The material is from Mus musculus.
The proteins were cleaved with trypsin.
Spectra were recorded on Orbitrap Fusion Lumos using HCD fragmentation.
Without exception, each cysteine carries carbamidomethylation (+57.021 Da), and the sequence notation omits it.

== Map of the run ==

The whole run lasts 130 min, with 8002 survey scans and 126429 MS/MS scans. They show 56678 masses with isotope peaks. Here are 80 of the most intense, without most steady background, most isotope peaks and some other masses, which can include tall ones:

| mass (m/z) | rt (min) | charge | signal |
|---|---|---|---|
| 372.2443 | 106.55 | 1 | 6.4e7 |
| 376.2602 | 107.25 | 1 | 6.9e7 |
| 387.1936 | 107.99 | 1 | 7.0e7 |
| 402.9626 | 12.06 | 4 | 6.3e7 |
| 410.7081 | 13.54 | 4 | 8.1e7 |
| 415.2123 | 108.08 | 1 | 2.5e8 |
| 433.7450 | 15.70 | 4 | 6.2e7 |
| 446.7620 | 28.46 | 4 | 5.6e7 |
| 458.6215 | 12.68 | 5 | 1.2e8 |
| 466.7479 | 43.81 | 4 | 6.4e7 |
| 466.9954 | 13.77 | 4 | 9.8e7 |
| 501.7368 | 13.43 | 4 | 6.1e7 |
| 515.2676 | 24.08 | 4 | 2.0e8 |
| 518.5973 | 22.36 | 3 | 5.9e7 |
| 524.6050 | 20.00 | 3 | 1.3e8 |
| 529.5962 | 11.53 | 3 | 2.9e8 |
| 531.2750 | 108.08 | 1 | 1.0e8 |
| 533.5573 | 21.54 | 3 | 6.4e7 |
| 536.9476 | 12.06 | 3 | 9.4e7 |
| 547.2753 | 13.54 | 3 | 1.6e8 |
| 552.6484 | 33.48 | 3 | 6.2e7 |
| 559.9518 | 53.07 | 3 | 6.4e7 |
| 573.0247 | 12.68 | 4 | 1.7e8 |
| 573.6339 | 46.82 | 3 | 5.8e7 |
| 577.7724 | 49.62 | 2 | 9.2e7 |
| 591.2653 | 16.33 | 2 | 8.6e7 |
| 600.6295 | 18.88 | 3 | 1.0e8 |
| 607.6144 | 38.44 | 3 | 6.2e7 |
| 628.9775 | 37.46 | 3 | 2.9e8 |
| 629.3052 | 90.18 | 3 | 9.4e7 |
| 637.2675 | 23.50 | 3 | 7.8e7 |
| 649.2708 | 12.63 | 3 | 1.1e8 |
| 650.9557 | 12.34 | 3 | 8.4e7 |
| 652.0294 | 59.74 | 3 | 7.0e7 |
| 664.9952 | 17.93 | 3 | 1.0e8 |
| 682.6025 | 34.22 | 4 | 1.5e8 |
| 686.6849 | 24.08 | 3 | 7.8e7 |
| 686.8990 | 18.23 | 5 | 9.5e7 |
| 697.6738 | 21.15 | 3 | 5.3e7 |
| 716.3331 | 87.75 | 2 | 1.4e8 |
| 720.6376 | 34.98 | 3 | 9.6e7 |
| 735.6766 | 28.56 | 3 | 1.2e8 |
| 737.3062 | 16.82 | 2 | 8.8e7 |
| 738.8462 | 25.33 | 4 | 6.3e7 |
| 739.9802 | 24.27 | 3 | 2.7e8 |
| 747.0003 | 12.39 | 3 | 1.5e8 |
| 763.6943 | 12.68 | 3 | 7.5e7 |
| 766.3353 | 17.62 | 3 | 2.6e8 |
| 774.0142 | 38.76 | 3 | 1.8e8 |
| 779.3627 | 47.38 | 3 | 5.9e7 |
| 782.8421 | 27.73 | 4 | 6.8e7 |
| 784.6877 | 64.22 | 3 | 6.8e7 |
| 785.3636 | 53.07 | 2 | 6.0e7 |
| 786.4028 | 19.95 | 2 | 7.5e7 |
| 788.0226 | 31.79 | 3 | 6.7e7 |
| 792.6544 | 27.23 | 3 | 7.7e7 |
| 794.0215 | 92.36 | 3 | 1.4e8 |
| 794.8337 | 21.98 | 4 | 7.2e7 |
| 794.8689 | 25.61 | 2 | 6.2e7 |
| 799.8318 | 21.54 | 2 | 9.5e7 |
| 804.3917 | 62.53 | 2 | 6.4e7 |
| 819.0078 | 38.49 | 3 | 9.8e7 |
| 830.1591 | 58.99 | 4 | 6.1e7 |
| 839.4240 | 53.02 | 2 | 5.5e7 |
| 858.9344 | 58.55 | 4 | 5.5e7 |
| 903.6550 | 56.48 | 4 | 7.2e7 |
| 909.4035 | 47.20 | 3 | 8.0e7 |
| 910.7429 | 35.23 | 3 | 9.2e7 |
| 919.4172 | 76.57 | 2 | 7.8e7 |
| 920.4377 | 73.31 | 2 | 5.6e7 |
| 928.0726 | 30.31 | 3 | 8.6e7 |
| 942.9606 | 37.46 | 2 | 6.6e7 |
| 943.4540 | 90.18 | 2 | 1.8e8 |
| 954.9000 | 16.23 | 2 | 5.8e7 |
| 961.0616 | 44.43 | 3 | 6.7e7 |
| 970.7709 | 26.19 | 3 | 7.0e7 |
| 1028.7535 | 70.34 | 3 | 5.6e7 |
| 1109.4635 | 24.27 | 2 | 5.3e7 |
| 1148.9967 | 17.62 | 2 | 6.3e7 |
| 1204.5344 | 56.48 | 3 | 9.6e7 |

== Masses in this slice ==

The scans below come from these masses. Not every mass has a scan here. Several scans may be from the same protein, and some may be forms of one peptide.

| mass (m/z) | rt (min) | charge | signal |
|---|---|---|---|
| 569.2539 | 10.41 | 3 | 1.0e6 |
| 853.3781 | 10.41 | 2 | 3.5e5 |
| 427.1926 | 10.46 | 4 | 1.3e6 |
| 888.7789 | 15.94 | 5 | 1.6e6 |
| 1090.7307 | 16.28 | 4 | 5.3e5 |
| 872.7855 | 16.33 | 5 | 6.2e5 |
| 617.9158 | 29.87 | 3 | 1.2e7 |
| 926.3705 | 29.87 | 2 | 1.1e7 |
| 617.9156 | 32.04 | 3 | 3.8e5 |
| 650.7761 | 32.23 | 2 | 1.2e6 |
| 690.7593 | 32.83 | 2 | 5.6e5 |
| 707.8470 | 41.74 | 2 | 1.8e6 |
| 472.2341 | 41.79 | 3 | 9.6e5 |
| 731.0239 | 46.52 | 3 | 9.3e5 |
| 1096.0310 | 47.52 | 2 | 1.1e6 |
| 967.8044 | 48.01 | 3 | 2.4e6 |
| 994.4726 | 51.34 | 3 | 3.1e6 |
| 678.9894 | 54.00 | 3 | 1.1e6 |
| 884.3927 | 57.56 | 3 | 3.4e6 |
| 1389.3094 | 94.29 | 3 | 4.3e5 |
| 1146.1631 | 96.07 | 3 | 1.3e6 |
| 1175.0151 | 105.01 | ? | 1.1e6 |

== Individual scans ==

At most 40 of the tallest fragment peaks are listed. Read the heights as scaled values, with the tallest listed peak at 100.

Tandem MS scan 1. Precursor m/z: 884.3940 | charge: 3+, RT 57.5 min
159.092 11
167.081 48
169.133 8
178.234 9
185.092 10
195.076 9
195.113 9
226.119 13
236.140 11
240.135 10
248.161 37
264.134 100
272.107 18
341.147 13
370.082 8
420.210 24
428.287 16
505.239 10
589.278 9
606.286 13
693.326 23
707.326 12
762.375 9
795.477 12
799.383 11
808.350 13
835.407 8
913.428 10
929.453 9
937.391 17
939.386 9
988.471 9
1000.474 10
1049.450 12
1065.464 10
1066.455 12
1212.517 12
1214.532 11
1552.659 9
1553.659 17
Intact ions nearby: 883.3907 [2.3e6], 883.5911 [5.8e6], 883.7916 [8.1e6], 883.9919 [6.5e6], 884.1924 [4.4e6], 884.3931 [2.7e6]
Interpretation: LASEDAALVDDDEESDT[+79.9663]PAQAPLAK - unlikely or LASEDAALVDDDEES[+79.9663]DTPAQAPLAK - unlikely
Positional isomers that this scan does not fully resolve.
Protein: Coiled-coil and C2 domain-containing protein 1B (Cc2d1b, Q8BRN9), if the peptide is right
Fragment assignments, assuming the first:
y(4)	428.287
y(8)	795.477

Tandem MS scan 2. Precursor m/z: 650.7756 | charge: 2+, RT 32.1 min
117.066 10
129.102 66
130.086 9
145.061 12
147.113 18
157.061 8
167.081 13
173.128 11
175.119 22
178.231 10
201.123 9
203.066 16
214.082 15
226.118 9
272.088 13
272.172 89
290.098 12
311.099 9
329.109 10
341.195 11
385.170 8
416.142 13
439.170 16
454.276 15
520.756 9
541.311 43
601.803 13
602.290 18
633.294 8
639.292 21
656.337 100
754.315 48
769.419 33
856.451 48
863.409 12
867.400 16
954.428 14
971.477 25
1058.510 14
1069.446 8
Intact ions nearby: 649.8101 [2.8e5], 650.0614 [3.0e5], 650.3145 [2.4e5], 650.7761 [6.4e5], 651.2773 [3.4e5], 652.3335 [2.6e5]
Interpretation: GSSDSLDSLS[+79.9663]PR - confident
Protein: Neurabin-1 (Ppp1r9a, Q7TN74)
Fragment assignments:
a(2)	117.066
b(2)	145.061
int(SL-CO)	173.128
y(1)	175.119
int(SL)	201.123
int(SD)	203.066
b(3)-H2O	214.082
int(SSD-H2O)	272.088
y(2)	272.172
int(SSD)	290.098
b(4)-H2O	329.109
y(3)-H3PO4	341.195
b(5)-H2O	416.142
y(3)	439.170
y(4)-H3PO4	454.276
y(5)-H3PO4	541.311
y(5)	639.292
y(6)-H3PO4	656.337
y(6)	754.315
y(7)-H3PO4	769.419
y(8)-H3PO4	856.451
y(7)	867.400
y(8)	954.428
y(9)-H3PO4	971.477
y(10)-H3PO4	1058.510
y(9)	1069.446

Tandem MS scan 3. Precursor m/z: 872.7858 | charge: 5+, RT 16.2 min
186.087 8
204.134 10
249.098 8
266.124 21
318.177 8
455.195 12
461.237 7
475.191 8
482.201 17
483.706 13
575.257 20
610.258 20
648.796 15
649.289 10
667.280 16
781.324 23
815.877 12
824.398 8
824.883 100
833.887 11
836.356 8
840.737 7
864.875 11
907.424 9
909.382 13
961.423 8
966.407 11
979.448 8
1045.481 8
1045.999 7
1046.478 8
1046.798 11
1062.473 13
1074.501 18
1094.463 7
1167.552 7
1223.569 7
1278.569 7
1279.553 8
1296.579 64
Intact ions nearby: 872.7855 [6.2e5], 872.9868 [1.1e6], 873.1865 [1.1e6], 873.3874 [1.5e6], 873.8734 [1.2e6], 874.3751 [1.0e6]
Interpretation: HQSEQGNQGQESDSEAEGEDKAAGSKEHIPHTEQQDQEGK - probable
Protein: SPARC-like protein 1 (Sparcl1, P70663)
Fragment assignments:
int(QG)	186.087
y(2)	204.134
b(2)-NH3	249.098
b(2)	266.124
b(8)++	455.195
y(4)	461.237
b(9)-NH3++	475.191
b(4)	482.201
b(9)++	483.706
b(5)	610.258
y(11)++	648.796
b(6)	667.280
b(7)	781.324
b(8)	909.382
y(8)	961.423
b(9)	966.407
y(29)+++	1046.478
y(9)	1062.473
b(10)	1094.463
y(11)-H2O	1278.569
y(11)-NH3	1279.553
y(11)	1296.579

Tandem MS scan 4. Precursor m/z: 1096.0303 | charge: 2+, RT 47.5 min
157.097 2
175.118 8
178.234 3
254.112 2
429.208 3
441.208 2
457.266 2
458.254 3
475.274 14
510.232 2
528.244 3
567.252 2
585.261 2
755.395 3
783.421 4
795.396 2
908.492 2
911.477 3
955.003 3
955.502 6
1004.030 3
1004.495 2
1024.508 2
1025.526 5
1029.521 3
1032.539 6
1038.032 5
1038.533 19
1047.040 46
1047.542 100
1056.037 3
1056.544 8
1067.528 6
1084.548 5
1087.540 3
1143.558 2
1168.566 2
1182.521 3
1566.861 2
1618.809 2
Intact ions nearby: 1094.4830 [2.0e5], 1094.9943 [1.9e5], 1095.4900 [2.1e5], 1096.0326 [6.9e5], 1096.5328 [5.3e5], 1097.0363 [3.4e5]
Interpretation: SPSGGAAGPLLTPSQS[+79.9663]LDGSRR - possible or SPSGGAAGPLLTPS[+79.9663]QSLDGSRR - unlikely
Positional isomers that this scan does not fully resolve.
Protein: BTB/POZ domain-containing protein KCTD12 (Kctd12, Q6WVG3)
Fragment assignments, assuming the first:
a(2)	157.097
y(1)	175.118
b(3)-H2O	254.112
int(PSGGAA)	441.208
y(4)-H2O	457.266
y(4)	475.274
b(7)-H2O	510.232
b(7)	528.244
b(8)-H2O	567.252
b(8)	585.261
y(15)-H3PO4++	783.421
b(10)	795.396
y(19)-H3PO4++	911.477
y(20)-H3PO4++	955.003
y(20)-H3PO4++ isotope	955.502
p-H3PO4++	1047.040
p-H3PO4++ isotope	1047.542
y(10)-H3PO4	1084.548
y(10)	1182.521
b(18)-H3PO4	1618.809

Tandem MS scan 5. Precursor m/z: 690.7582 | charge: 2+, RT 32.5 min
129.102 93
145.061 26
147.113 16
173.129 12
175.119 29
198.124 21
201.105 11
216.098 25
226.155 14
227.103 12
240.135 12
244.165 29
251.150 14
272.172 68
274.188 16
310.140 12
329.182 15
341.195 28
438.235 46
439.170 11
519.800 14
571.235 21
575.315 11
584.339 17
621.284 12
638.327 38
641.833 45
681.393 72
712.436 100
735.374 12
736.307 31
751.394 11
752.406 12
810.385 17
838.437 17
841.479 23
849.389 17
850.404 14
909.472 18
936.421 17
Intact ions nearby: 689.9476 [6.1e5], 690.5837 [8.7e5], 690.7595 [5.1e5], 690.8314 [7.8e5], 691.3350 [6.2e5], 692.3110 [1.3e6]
Against scan 2, the neutral mass is about 79.97 Da heavier. Recurring here: that scan's b(2), y(1), y(2) and y(3).
Interpretation: GSSDSLDS[+79.9663]LS[+79.9663]PR - confident
Protein: Neurabin-1 (Ppp1r9a, Q7TN74)
Fragment assignments:
b(2)	145.061
y(1)	175.119
y(2)	272.172
y(3)-H3PO4	341.195
y(3)	439.170
y(5)-H3PO4	621.284
y(6)-H3PO4	736.307
y(7)-H3PO4	849.389
y(8)-H3PO4	936.421

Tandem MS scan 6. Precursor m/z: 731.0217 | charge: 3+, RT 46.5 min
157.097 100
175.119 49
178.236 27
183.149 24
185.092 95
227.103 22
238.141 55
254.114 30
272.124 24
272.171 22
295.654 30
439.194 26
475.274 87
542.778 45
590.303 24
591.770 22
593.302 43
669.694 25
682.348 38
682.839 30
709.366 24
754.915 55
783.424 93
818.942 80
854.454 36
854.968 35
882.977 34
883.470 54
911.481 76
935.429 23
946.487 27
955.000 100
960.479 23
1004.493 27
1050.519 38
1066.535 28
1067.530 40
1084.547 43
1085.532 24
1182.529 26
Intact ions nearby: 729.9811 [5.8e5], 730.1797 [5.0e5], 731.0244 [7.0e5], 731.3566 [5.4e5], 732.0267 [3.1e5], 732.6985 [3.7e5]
Interpretation: SPSGGAAGPLLTPSQS[+79.9663]LDGSRR - possible or SPSGGAAGPLLTPS[+79.9663]QSLDGSRR - possible
Positional isomers that this scan does not fully resolve.
Protein: BTB/POZ domain-containing protein KCTD12 (Kctd12, Q6WVG3)
Fragment assignments, assuming the first:
a(2)	157.097
y(1)	175.119
b(2)	185.092
y(4)++	238.141
b(3)-H2O	254.114
b(3)	272.124
y(5)++	295.654
b(6)-H2O	439.194
y(4)	475.274
y(10)-H3PO4++	542.778
y(5)	590.303
y(10)++	591.770
y(11)-H3PO4++	593.302
y(14)-H3PO4++	754.915
y(15)-H3PO4++	783.424
y(16)-H3PO4++	818.942
y(17)-H3PO4++	854.454
y(18)-H3PO4++	882.977
y(19)-H3PO4++	911.481
y(20)-H3PO4++	955.000
y(19)++	960.479
y(10)-H3PO4	1084.547
y(10)	1182.529

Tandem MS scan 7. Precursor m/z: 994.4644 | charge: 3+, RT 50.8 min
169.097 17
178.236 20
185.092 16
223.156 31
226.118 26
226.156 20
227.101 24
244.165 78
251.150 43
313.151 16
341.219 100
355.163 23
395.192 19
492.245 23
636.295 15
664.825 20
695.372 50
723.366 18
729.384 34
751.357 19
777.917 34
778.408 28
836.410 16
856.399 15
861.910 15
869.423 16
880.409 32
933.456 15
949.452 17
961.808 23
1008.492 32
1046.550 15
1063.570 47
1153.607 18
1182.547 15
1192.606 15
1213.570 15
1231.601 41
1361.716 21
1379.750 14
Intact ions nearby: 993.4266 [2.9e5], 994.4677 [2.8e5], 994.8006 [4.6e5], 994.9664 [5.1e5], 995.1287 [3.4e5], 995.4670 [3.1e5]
Interpretation: HLEELEEKS[+79.9663]AT[+79.9663]PPPAEPASLPQEPPK - probable
Protein: Ras GTPase-activating protein-binding protein 2 (G3bp2, Q3U931)
Fragment assignments:
int(PA)	169.097
a(2)	223.156
int(PQ)	226.118
y(2)-H2O	226.156
int(EP)	227.101
y(2)	244.165
b(2)	251.150
y(3)	341.219
int(PQE)	355.163
int(PPAE)	395.192
int(PPPAE)	492.245
y(6)	695.372
a(6)	723.366
y(14)++	729.384
b(6)	751.357
y(15)++	777.917
b(7)	880.409
p-H3PO4+++	961.808
b(8)	1008.492
y(10)-NH3	1046.550
y(10)	1063.570
y(11)	1192.606

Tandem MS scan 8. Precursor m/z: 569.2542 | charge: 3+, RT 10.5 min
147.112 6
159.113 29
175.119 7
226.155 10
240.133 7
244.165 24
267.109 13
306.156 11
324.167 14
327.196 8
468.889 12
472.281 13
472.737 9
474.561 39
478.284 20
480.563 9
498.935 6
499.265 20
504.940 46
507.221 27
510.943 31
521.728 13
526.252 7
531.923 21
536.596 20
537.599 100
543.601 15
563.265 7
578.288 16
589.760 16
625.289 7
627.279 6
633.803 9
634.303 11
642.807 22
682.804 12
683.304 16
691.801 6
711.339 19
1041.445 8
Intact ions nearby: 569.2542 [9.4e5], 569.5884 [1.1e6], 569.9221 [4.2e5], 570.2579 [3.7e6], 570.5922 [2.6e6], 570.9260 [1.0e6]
Interpretation: SVHESGQNHRYS[+79.9663]PK - probable
Protein: Neurabin-1 (Ppp1r9a, Q7TN74)
Fragment assignments:
y(1)	147.112
a(2)	159.113
y(2)-H2O	226.155
y(2)	244.165
b(3)-H2O	306.156
b(3)	324.167
y(12)+++	507.221
p-H3PO4+++	536.596
y(10)-H3PO4++	578.288
y(10)++	627.279
y(11)-H3PO4++	642.807
b(12)-H3PO4++	682.804
b(12)-H3PO4++ isotope	683.304
y(11)++	691.801
y(12)-H3PO4++	711.339

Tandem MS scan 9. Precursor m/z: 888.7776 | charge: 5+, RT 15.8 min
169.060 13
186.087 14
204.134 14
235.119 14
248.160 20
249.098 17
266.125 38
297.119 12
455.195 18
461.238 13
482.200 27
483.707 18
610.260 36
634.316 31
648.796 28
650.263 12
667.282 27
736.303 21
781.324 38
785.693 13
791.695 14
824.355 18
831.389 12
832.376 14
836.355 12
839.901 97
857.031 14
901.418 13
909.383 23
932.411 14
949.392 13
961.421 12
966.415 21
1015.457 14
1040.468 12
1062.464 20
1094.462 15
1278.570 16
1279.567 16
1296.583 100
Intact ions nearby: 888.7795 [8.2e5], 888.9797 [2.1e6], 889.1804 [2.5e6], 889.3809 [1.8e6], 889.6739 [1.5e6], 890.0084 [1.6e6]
Interpretation: HQSEQGNQGQES[+79.9663]DSEAEGEDKAAGSKEHIPHTEQQDQEGK - unlikely or HQSEQGNQGQESDS[+79.9663]EAEGEDKAAGSKEHIPHTEQQDQEGK - unlikely or HQSEQGNQGQESDSEAEGEDKAAGS[+79.9663]KEHIPHTEQQDQEGK - unlikely
Positional isomers that this scan does not fully resolve.
Protein: SPARC-like protein 1 (Sparcl1, P70663)
Fragment assignments, assuming the first:
int(QG)	186.087
y(2)	204.134
int(PH)	235.119
b(2)-NH3	249.098
b(2)	266.125
b(5)-NH3++	297.119
b(8)++	455.195
y(4)	461.238
b(4)	482.200
b(9)++	483.707
b(5)	610.260
y(11)++	648.796
b(6)	667.282
b(7)	781.324
y(7)	832.376
b(8)	909.383
y(8)	961.421
b(9)	966.415
y(9)	1062.464
b(10)	1094.462
y(11)-H2O	1278.570
y(11)-NH3	1279.567
y(11)	1296.583

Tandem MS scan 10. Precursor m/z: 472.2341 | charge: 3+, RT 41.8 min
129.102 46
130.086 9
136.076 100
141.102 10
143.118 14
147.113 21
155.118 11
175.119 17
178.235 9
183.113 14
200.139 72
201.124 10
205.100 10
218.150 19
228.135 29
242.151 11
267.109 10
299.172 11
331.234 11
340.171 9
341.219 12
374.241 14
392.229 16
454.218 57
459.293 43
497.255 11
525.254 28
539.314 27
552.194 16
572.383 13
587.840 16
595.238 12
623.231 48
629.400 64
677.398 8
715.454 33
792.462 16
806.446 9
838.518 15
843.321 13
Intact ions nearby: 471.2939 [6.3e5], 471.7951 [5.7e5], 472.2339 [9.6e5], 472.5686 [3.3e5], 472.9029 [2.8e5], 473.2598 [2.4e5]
Interpretation: RNS[+79.9663]NAYGIGALAK - confident
Protein: Protein FAM131B (Fam131b, Q3TY60)
Fragment assignments:
y(1)-H2O	129.102
y(1)-NH3	130.086
immonium Y	136.076
y(1)	147.113
y(2)-H2O	200.139
y(2)-NH3	201.124
y(2)	218.150
int(GIG)	228.135
int(IGA)	242.151
int(GIGA)	299.172
y(3)	331.234
b(3)-H3PO4	340.171
b(4)-H3PO4	454.218
y(5)	459.293
b(5)-H3PO4	525.254
b(4)	552.194
y(6)	572.383
a(5)	595.238
b(5)	623.231
y(7)	629.400
y(8)	792.462
b(7)	843.321

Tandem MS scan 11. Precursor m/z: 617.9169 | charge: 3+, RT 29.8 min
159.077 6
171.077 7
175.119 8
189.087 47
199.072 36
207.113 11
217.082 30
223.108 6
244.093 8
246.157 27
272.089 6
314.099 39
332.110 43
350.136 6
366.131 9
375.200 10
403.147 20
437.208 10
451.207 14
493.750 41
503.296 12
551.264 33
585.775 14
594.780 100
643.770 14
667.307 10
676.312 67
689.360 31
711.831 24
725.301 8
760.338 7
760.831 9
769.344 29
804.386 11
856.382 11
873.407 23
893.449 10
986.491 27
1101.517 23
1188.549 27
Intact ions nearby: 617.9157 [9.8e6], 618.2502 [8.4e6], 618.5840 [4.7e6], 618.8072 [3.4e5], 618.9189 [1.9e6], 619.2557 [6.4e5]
Interpretation: DTDAYSDLS[+79.9663]DGEKEAR - confident
Protein: Protein FAM131B (Fam131b, Q3TY60)
Fragment assignments:
y(1)	175.119
a(2)	189.087
b(2)-H2O	199.072
b(2)	217.082
y(2)	246.157
b(3)-H2O	314.099
b(3)	332.110
int(DAY)	350.136
int(YSD)	366.131
y(3)	375.200
b(4)	403.147
y(8)-H3PO4++	437.208
y(9)-H3PO4++	493.750
y(4)	503.296
y(10)-H3PO4++	551.264
y(11)-H3PO4++	594.780
y(11)++	643.770
y(12)-H3PO4++	676.312
y(6)	689.360
y(13)-H3PO4++	711.831
y(12)++	725.301
y(14)-H3PO4++	769.344
y(7)	804.386
y(8)-H3PO4	873.407
y(9)-H3PO4	986.491
y(10)-H3PO4	1101.517
y(11)-H3PO4	1188.549

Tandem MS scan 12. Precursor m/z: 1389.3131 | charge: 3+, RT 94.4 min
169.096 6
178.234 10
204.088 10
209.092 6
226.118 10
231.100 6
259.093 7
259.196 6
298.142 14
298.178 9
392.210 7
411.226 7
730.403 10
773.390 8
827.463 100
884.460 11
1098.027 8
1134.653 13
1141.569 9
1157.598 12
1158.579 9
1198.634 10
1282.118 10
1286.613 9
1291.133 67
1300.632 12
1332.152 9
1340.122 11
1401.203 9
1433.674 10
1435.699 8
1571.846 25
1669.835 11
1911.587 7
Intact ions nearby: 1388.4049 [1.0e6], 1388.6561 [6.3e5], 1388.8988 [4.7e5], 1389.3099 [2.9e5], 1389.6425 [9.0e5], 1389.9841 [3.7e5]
Interpretation: not identified

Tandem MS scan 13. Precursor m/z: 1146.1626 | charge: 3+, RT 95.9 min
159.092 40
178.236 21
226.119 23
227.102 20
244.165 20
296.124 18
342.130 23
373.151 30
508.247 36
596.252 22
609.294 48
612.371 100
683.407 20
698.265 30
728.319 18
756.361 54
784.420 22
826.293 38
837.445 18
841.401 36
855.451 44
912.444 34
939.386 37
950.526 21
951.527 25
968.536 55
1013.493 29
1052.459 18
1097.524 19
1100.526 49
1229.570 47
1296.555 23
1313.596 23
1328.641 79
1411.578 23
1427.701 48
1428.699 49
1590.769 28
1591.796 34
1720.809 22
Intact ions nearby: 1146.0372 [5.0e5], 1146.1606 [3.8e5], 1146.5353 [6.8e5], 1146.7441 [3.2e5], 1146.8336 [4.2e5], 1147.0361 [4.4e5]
Interpretation: TPGLSQSLALSSDES[+79.9663]LDMIDDEILDDGQS[+79.9663]PK - possible or TPGLSQSLALSS[+79.9663]DESLDMIDDEILDDGQS[+79.9663]PK - unlikely
Positional isomers that this scan does not fully resolve.
Protein: Neurabin-1 (Ppp1r9a, Q7TN74)
Fragment assignments, assuming the first:
y(2)	244.165
y(5)	596.252
y(7)-H3PO4	728.319
b(8)	784.420
y(7)	826.293
b(9)-H2O	837.445
y(8)-H3PO4	841.401
b(9)	855.451
y(8)	939.386
b(10)-H2O	950.526
b(10)-NH3	951.527
b(10)	968.536
y(9)	1052.459
y(11)	1296.555
y(12)-H3PO4	1313.596
y(12)	1411.578
Looks chimeric with: WGEAGAEYVVESTGVFTTMEK (2+), giving b(3) 373.151, y(4) 508.247, y(5) 609.294, y(6) 756.361, y(8) 912.444, y(9) 1013.493, y(10) 1100.526, y(11) 1229.570, y(12) 1328.641, y(13) 1427.701, y(14) 1590.769

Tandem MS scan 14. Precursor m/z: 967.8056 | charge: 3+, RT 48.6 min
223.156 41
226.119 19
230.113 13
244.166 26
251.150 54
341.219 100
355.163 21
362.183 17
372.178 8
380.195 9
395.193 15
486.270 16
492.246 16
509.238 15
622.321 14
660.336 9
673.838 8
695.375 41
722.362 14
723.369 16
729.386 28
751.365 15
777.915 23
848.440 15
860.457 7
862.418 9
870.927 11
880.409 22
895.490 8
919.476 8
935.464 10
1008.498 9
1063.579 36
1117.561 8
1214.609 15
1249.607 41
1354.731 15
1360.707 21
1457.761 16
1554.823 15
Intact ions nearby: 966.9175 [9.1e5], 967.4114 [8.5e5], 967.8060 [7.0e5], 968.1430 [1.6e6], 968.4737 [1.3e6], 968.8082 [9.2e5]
Against scan 7, the neutral mass is about 79.98 Da lighter. The peaks in common include scan 7's b(7), b(8), y(2), y(3), y(6), y(10), y(14)++ and y(15)++.
Interpretation: HLEELEEKS[+79.9663]ATPPPAEPASLPQEPPK - likely or HLEELEEKSAT[+79.9663]PPPAEPASLPQEPPK - unlikely
Positional isomers that this scan does not fully resolve.
Protein: Ras GTPase-activating protein-binding protein 2 (G3bp2, Q3U931)
Fragment assignments, assuming the first:
a(2)	223.156
int(PQ)	226.119
y(2)	244.166
b(2)	251.150
y(3)	341.219
int(PQE)	355.163
b(3)-H2O	362.183
int(LEE)	372.178
b(3)	380.195
int(PPAE)	395.193
int(PPPAE)	492.246
b(4)	509.238
b(5)	622.321
b(12)-H3PO4++	673.838
y(6)	695.375
b(13)-H3PO4++	722.362
a(6)	723.369
y(14)++	729.386
b(6)	751.365
y(15)++	777.915
b(16)-H3PO4++	870.927
b(7)	880.409
y(8)	895.490
b(8)	1008.498
y(10)	1063.579
b(11)-H3PO4	1249.607
y(13)	1360.707
y(14)	1457.761
y(15)	1554.823

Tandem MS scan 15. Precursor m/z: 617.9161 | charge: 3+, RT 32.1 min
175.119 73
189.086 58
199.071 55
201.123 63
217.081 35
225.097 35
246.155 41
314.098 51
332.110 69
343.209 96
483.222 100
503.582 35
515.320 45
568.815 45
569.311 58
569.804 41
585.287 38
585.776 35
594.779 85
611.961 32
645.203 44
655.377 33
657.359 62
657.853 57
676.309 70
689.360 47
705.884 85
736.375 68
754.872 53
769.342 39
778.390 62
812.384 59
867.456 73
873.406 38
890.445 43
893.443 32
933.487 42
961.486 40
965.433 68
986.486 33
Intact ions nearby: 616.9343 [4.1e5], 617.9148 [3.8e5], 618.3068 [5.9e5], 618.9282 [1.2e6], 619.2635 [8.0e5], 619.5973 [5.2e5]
The same precursor as scan 11, but 2 min later. The peaks in common include scan 11's b(2), b(3), y(1), y(2) and y(6).
Interpretation: DTDAYSDLS[+79.9663]DGEKEAR - probable
Protein: Protein FAM131B (Fam131b, Q3TY60)
Fragment assignments:
y(1)	175.119
a(2)	189.086
b(2)-H2O	199.071
b(2)	217.081
y(2)	246.155
b(3)-H2O	314.098
b(3)	332.110
y(11)-H3PO4++	594.779
y(12)-H3PO4++	676.309
y(6)	689.360
y(14)-H3PO4++	769.342
y(8)-H3PO4	873.406
y(9)-H3PO4	986.486

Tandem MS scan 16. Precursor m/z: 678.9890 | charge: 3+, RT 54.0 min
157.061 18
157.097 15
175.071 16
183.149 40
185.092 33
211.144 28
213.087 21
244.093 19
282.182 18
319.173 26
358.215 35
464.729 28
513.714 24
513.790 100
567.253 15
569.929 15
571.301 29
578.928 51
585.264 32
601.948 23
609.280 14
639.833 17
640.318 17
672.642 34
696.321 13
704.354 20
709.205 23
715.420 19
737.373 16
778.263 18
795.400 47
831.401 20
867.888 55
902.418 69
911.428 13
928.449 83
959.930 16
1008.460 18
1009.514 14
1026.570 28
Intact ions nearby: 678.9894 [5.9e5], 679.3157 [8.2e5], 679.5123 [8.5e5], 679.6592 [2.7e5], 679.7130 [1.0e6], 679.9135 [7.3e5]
Interpretation: SPSGGAAGPLLTPSQS[+79.9663]LDGSR - possible or SPSGGAAGPLLTPS[+79.9663]QSLDGSR - unlikely
Positional isomers that this scan does not fully resolve.
Protein: BTB/POZ domain-containing protein KCTD12 (Kctd12, Q6WVG3)
Fragment assignments, assuming the first:
a(2)	157.097
b(2)	185.092
y(3)	319.173
y(9)-H3PO4++	464.729
y(9)++	513.714
b(8)-H2O	567.253
b(8)	585.264
b(10)	795.400
y(8)-H3PO4	831.401
y(9)-H3PO4	928.449
b(12)	1009.514

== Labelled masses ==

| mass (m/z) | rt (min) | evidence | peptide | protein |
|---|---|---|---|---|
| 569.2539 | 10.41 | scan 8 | SVHESGQNHRYS[+79.9663]PK | Ppp1r9a |
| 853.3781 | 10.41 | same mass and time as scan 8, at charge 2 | SVHESGQNHRYS[+79.9663]PK | Ppp1r9a |
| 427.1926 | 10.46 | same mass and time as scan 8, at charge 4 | SVHESGQNHRYS[+79.9663]PK | Ppp1r9a |
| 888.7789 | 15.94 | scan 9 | HQSEQGNQGQES[+79.9663]DSEAEGEDKAAGSKEHIPHTEQQDQEGK (site uncertain) | Sparcl1 |
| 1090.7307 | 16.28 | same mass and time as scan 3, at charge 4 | HQSEQGNQGQESDSEAEGEDKAAGSKEHIPHTEQQDQEGK | Sparcl1 |
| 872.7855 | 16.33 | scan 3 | HQSEQGNQGQESDSEAEGEDKAAGSKEHIPHTEQQDQEGK | Sparcl1 |
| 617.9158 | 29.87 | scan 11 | DTDAYSDLS[+79.9663]DGEKEAR | Fam131b |
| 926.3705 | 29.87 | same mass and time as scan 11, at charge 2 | DTDAYSDLS[+79.9663]DGEKEAR | Fam131b |
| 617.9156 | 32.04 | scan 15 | DTDAYSDLS[+79.9663]DGEKEAR | Fam131b |
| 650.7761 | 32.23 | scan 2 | GSSDSLDSLS[+79.9663]PR | Ppp1r9a |
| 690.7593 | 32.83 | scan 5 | GSSDSLDS[+79.9663]LS[+79.9663]PR | Ppp1r9a |
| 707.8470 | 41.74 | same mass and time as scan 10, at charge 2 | RNS[+79.9663]NAYGIGALAK | Fam131b |
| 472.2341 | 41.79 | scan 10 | RNS[+79.9663]NAYGIGALAK | Fam131b |
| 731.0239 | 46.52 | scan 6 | SPSGGAAGPLLTPSQS[+79.9663]LDGSRR (site uncertain) | Kctd12 |
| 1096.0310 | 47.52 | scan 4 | SPSGGAAGPLLTPSQS[+79.9663]LDGSRR (site uncertain) | Kctd12 |
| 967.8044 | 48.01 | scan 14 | HLEELEEKS[+79.9663]ATPPPAEPASLPQEPPK (site uncertain) | G3bp2 |
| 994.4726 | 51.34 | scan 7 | HLEELEEKS[+79.9663]AT[+79.9663]PPPAEPASLPQEPPK | G3bp2 |
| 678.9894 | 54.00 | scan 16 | SPSGGAAGPLLTPSQS[+79.9663]LDGSR (site uncertain) | Kctd12 |
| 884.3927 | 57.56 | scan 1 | LASEDAALVDDDEESDT[+79.9663]PAQAPLAK (only a guess) | Cc2d1b, if the peptide is right |
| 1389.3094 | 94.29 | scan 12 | unknown | - |
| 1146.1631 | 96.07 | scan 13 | TPGLSQSLALSSDES[+79.9663]LDMIDDEILDDGQS[+79.9663]PK (site uncertain) | Ppp1r9a |
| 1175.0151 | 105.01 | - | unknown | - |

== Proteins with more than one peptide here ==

- Scans 2, 5, 8 and 13: 3 peptides of Neurabin-1 (Ppp1r9a, Q7TN74). These scans cover residues 149-162, 183-194 and 947-977 of its 1095 residues.
- Scans 4, 6 and 16: 2 peptides of BTB/POZ domain-containing protein KCTD12 (Kctd12, Q6WVG3). These scans cover residues 187-208 of its 327 residues.
- Scans 10, 11 and 15: 2 peptides of Protein FAM131B (Fam131b, Q3TY60). These scans cover residues 45-57 and 109-124 of its 332 residues.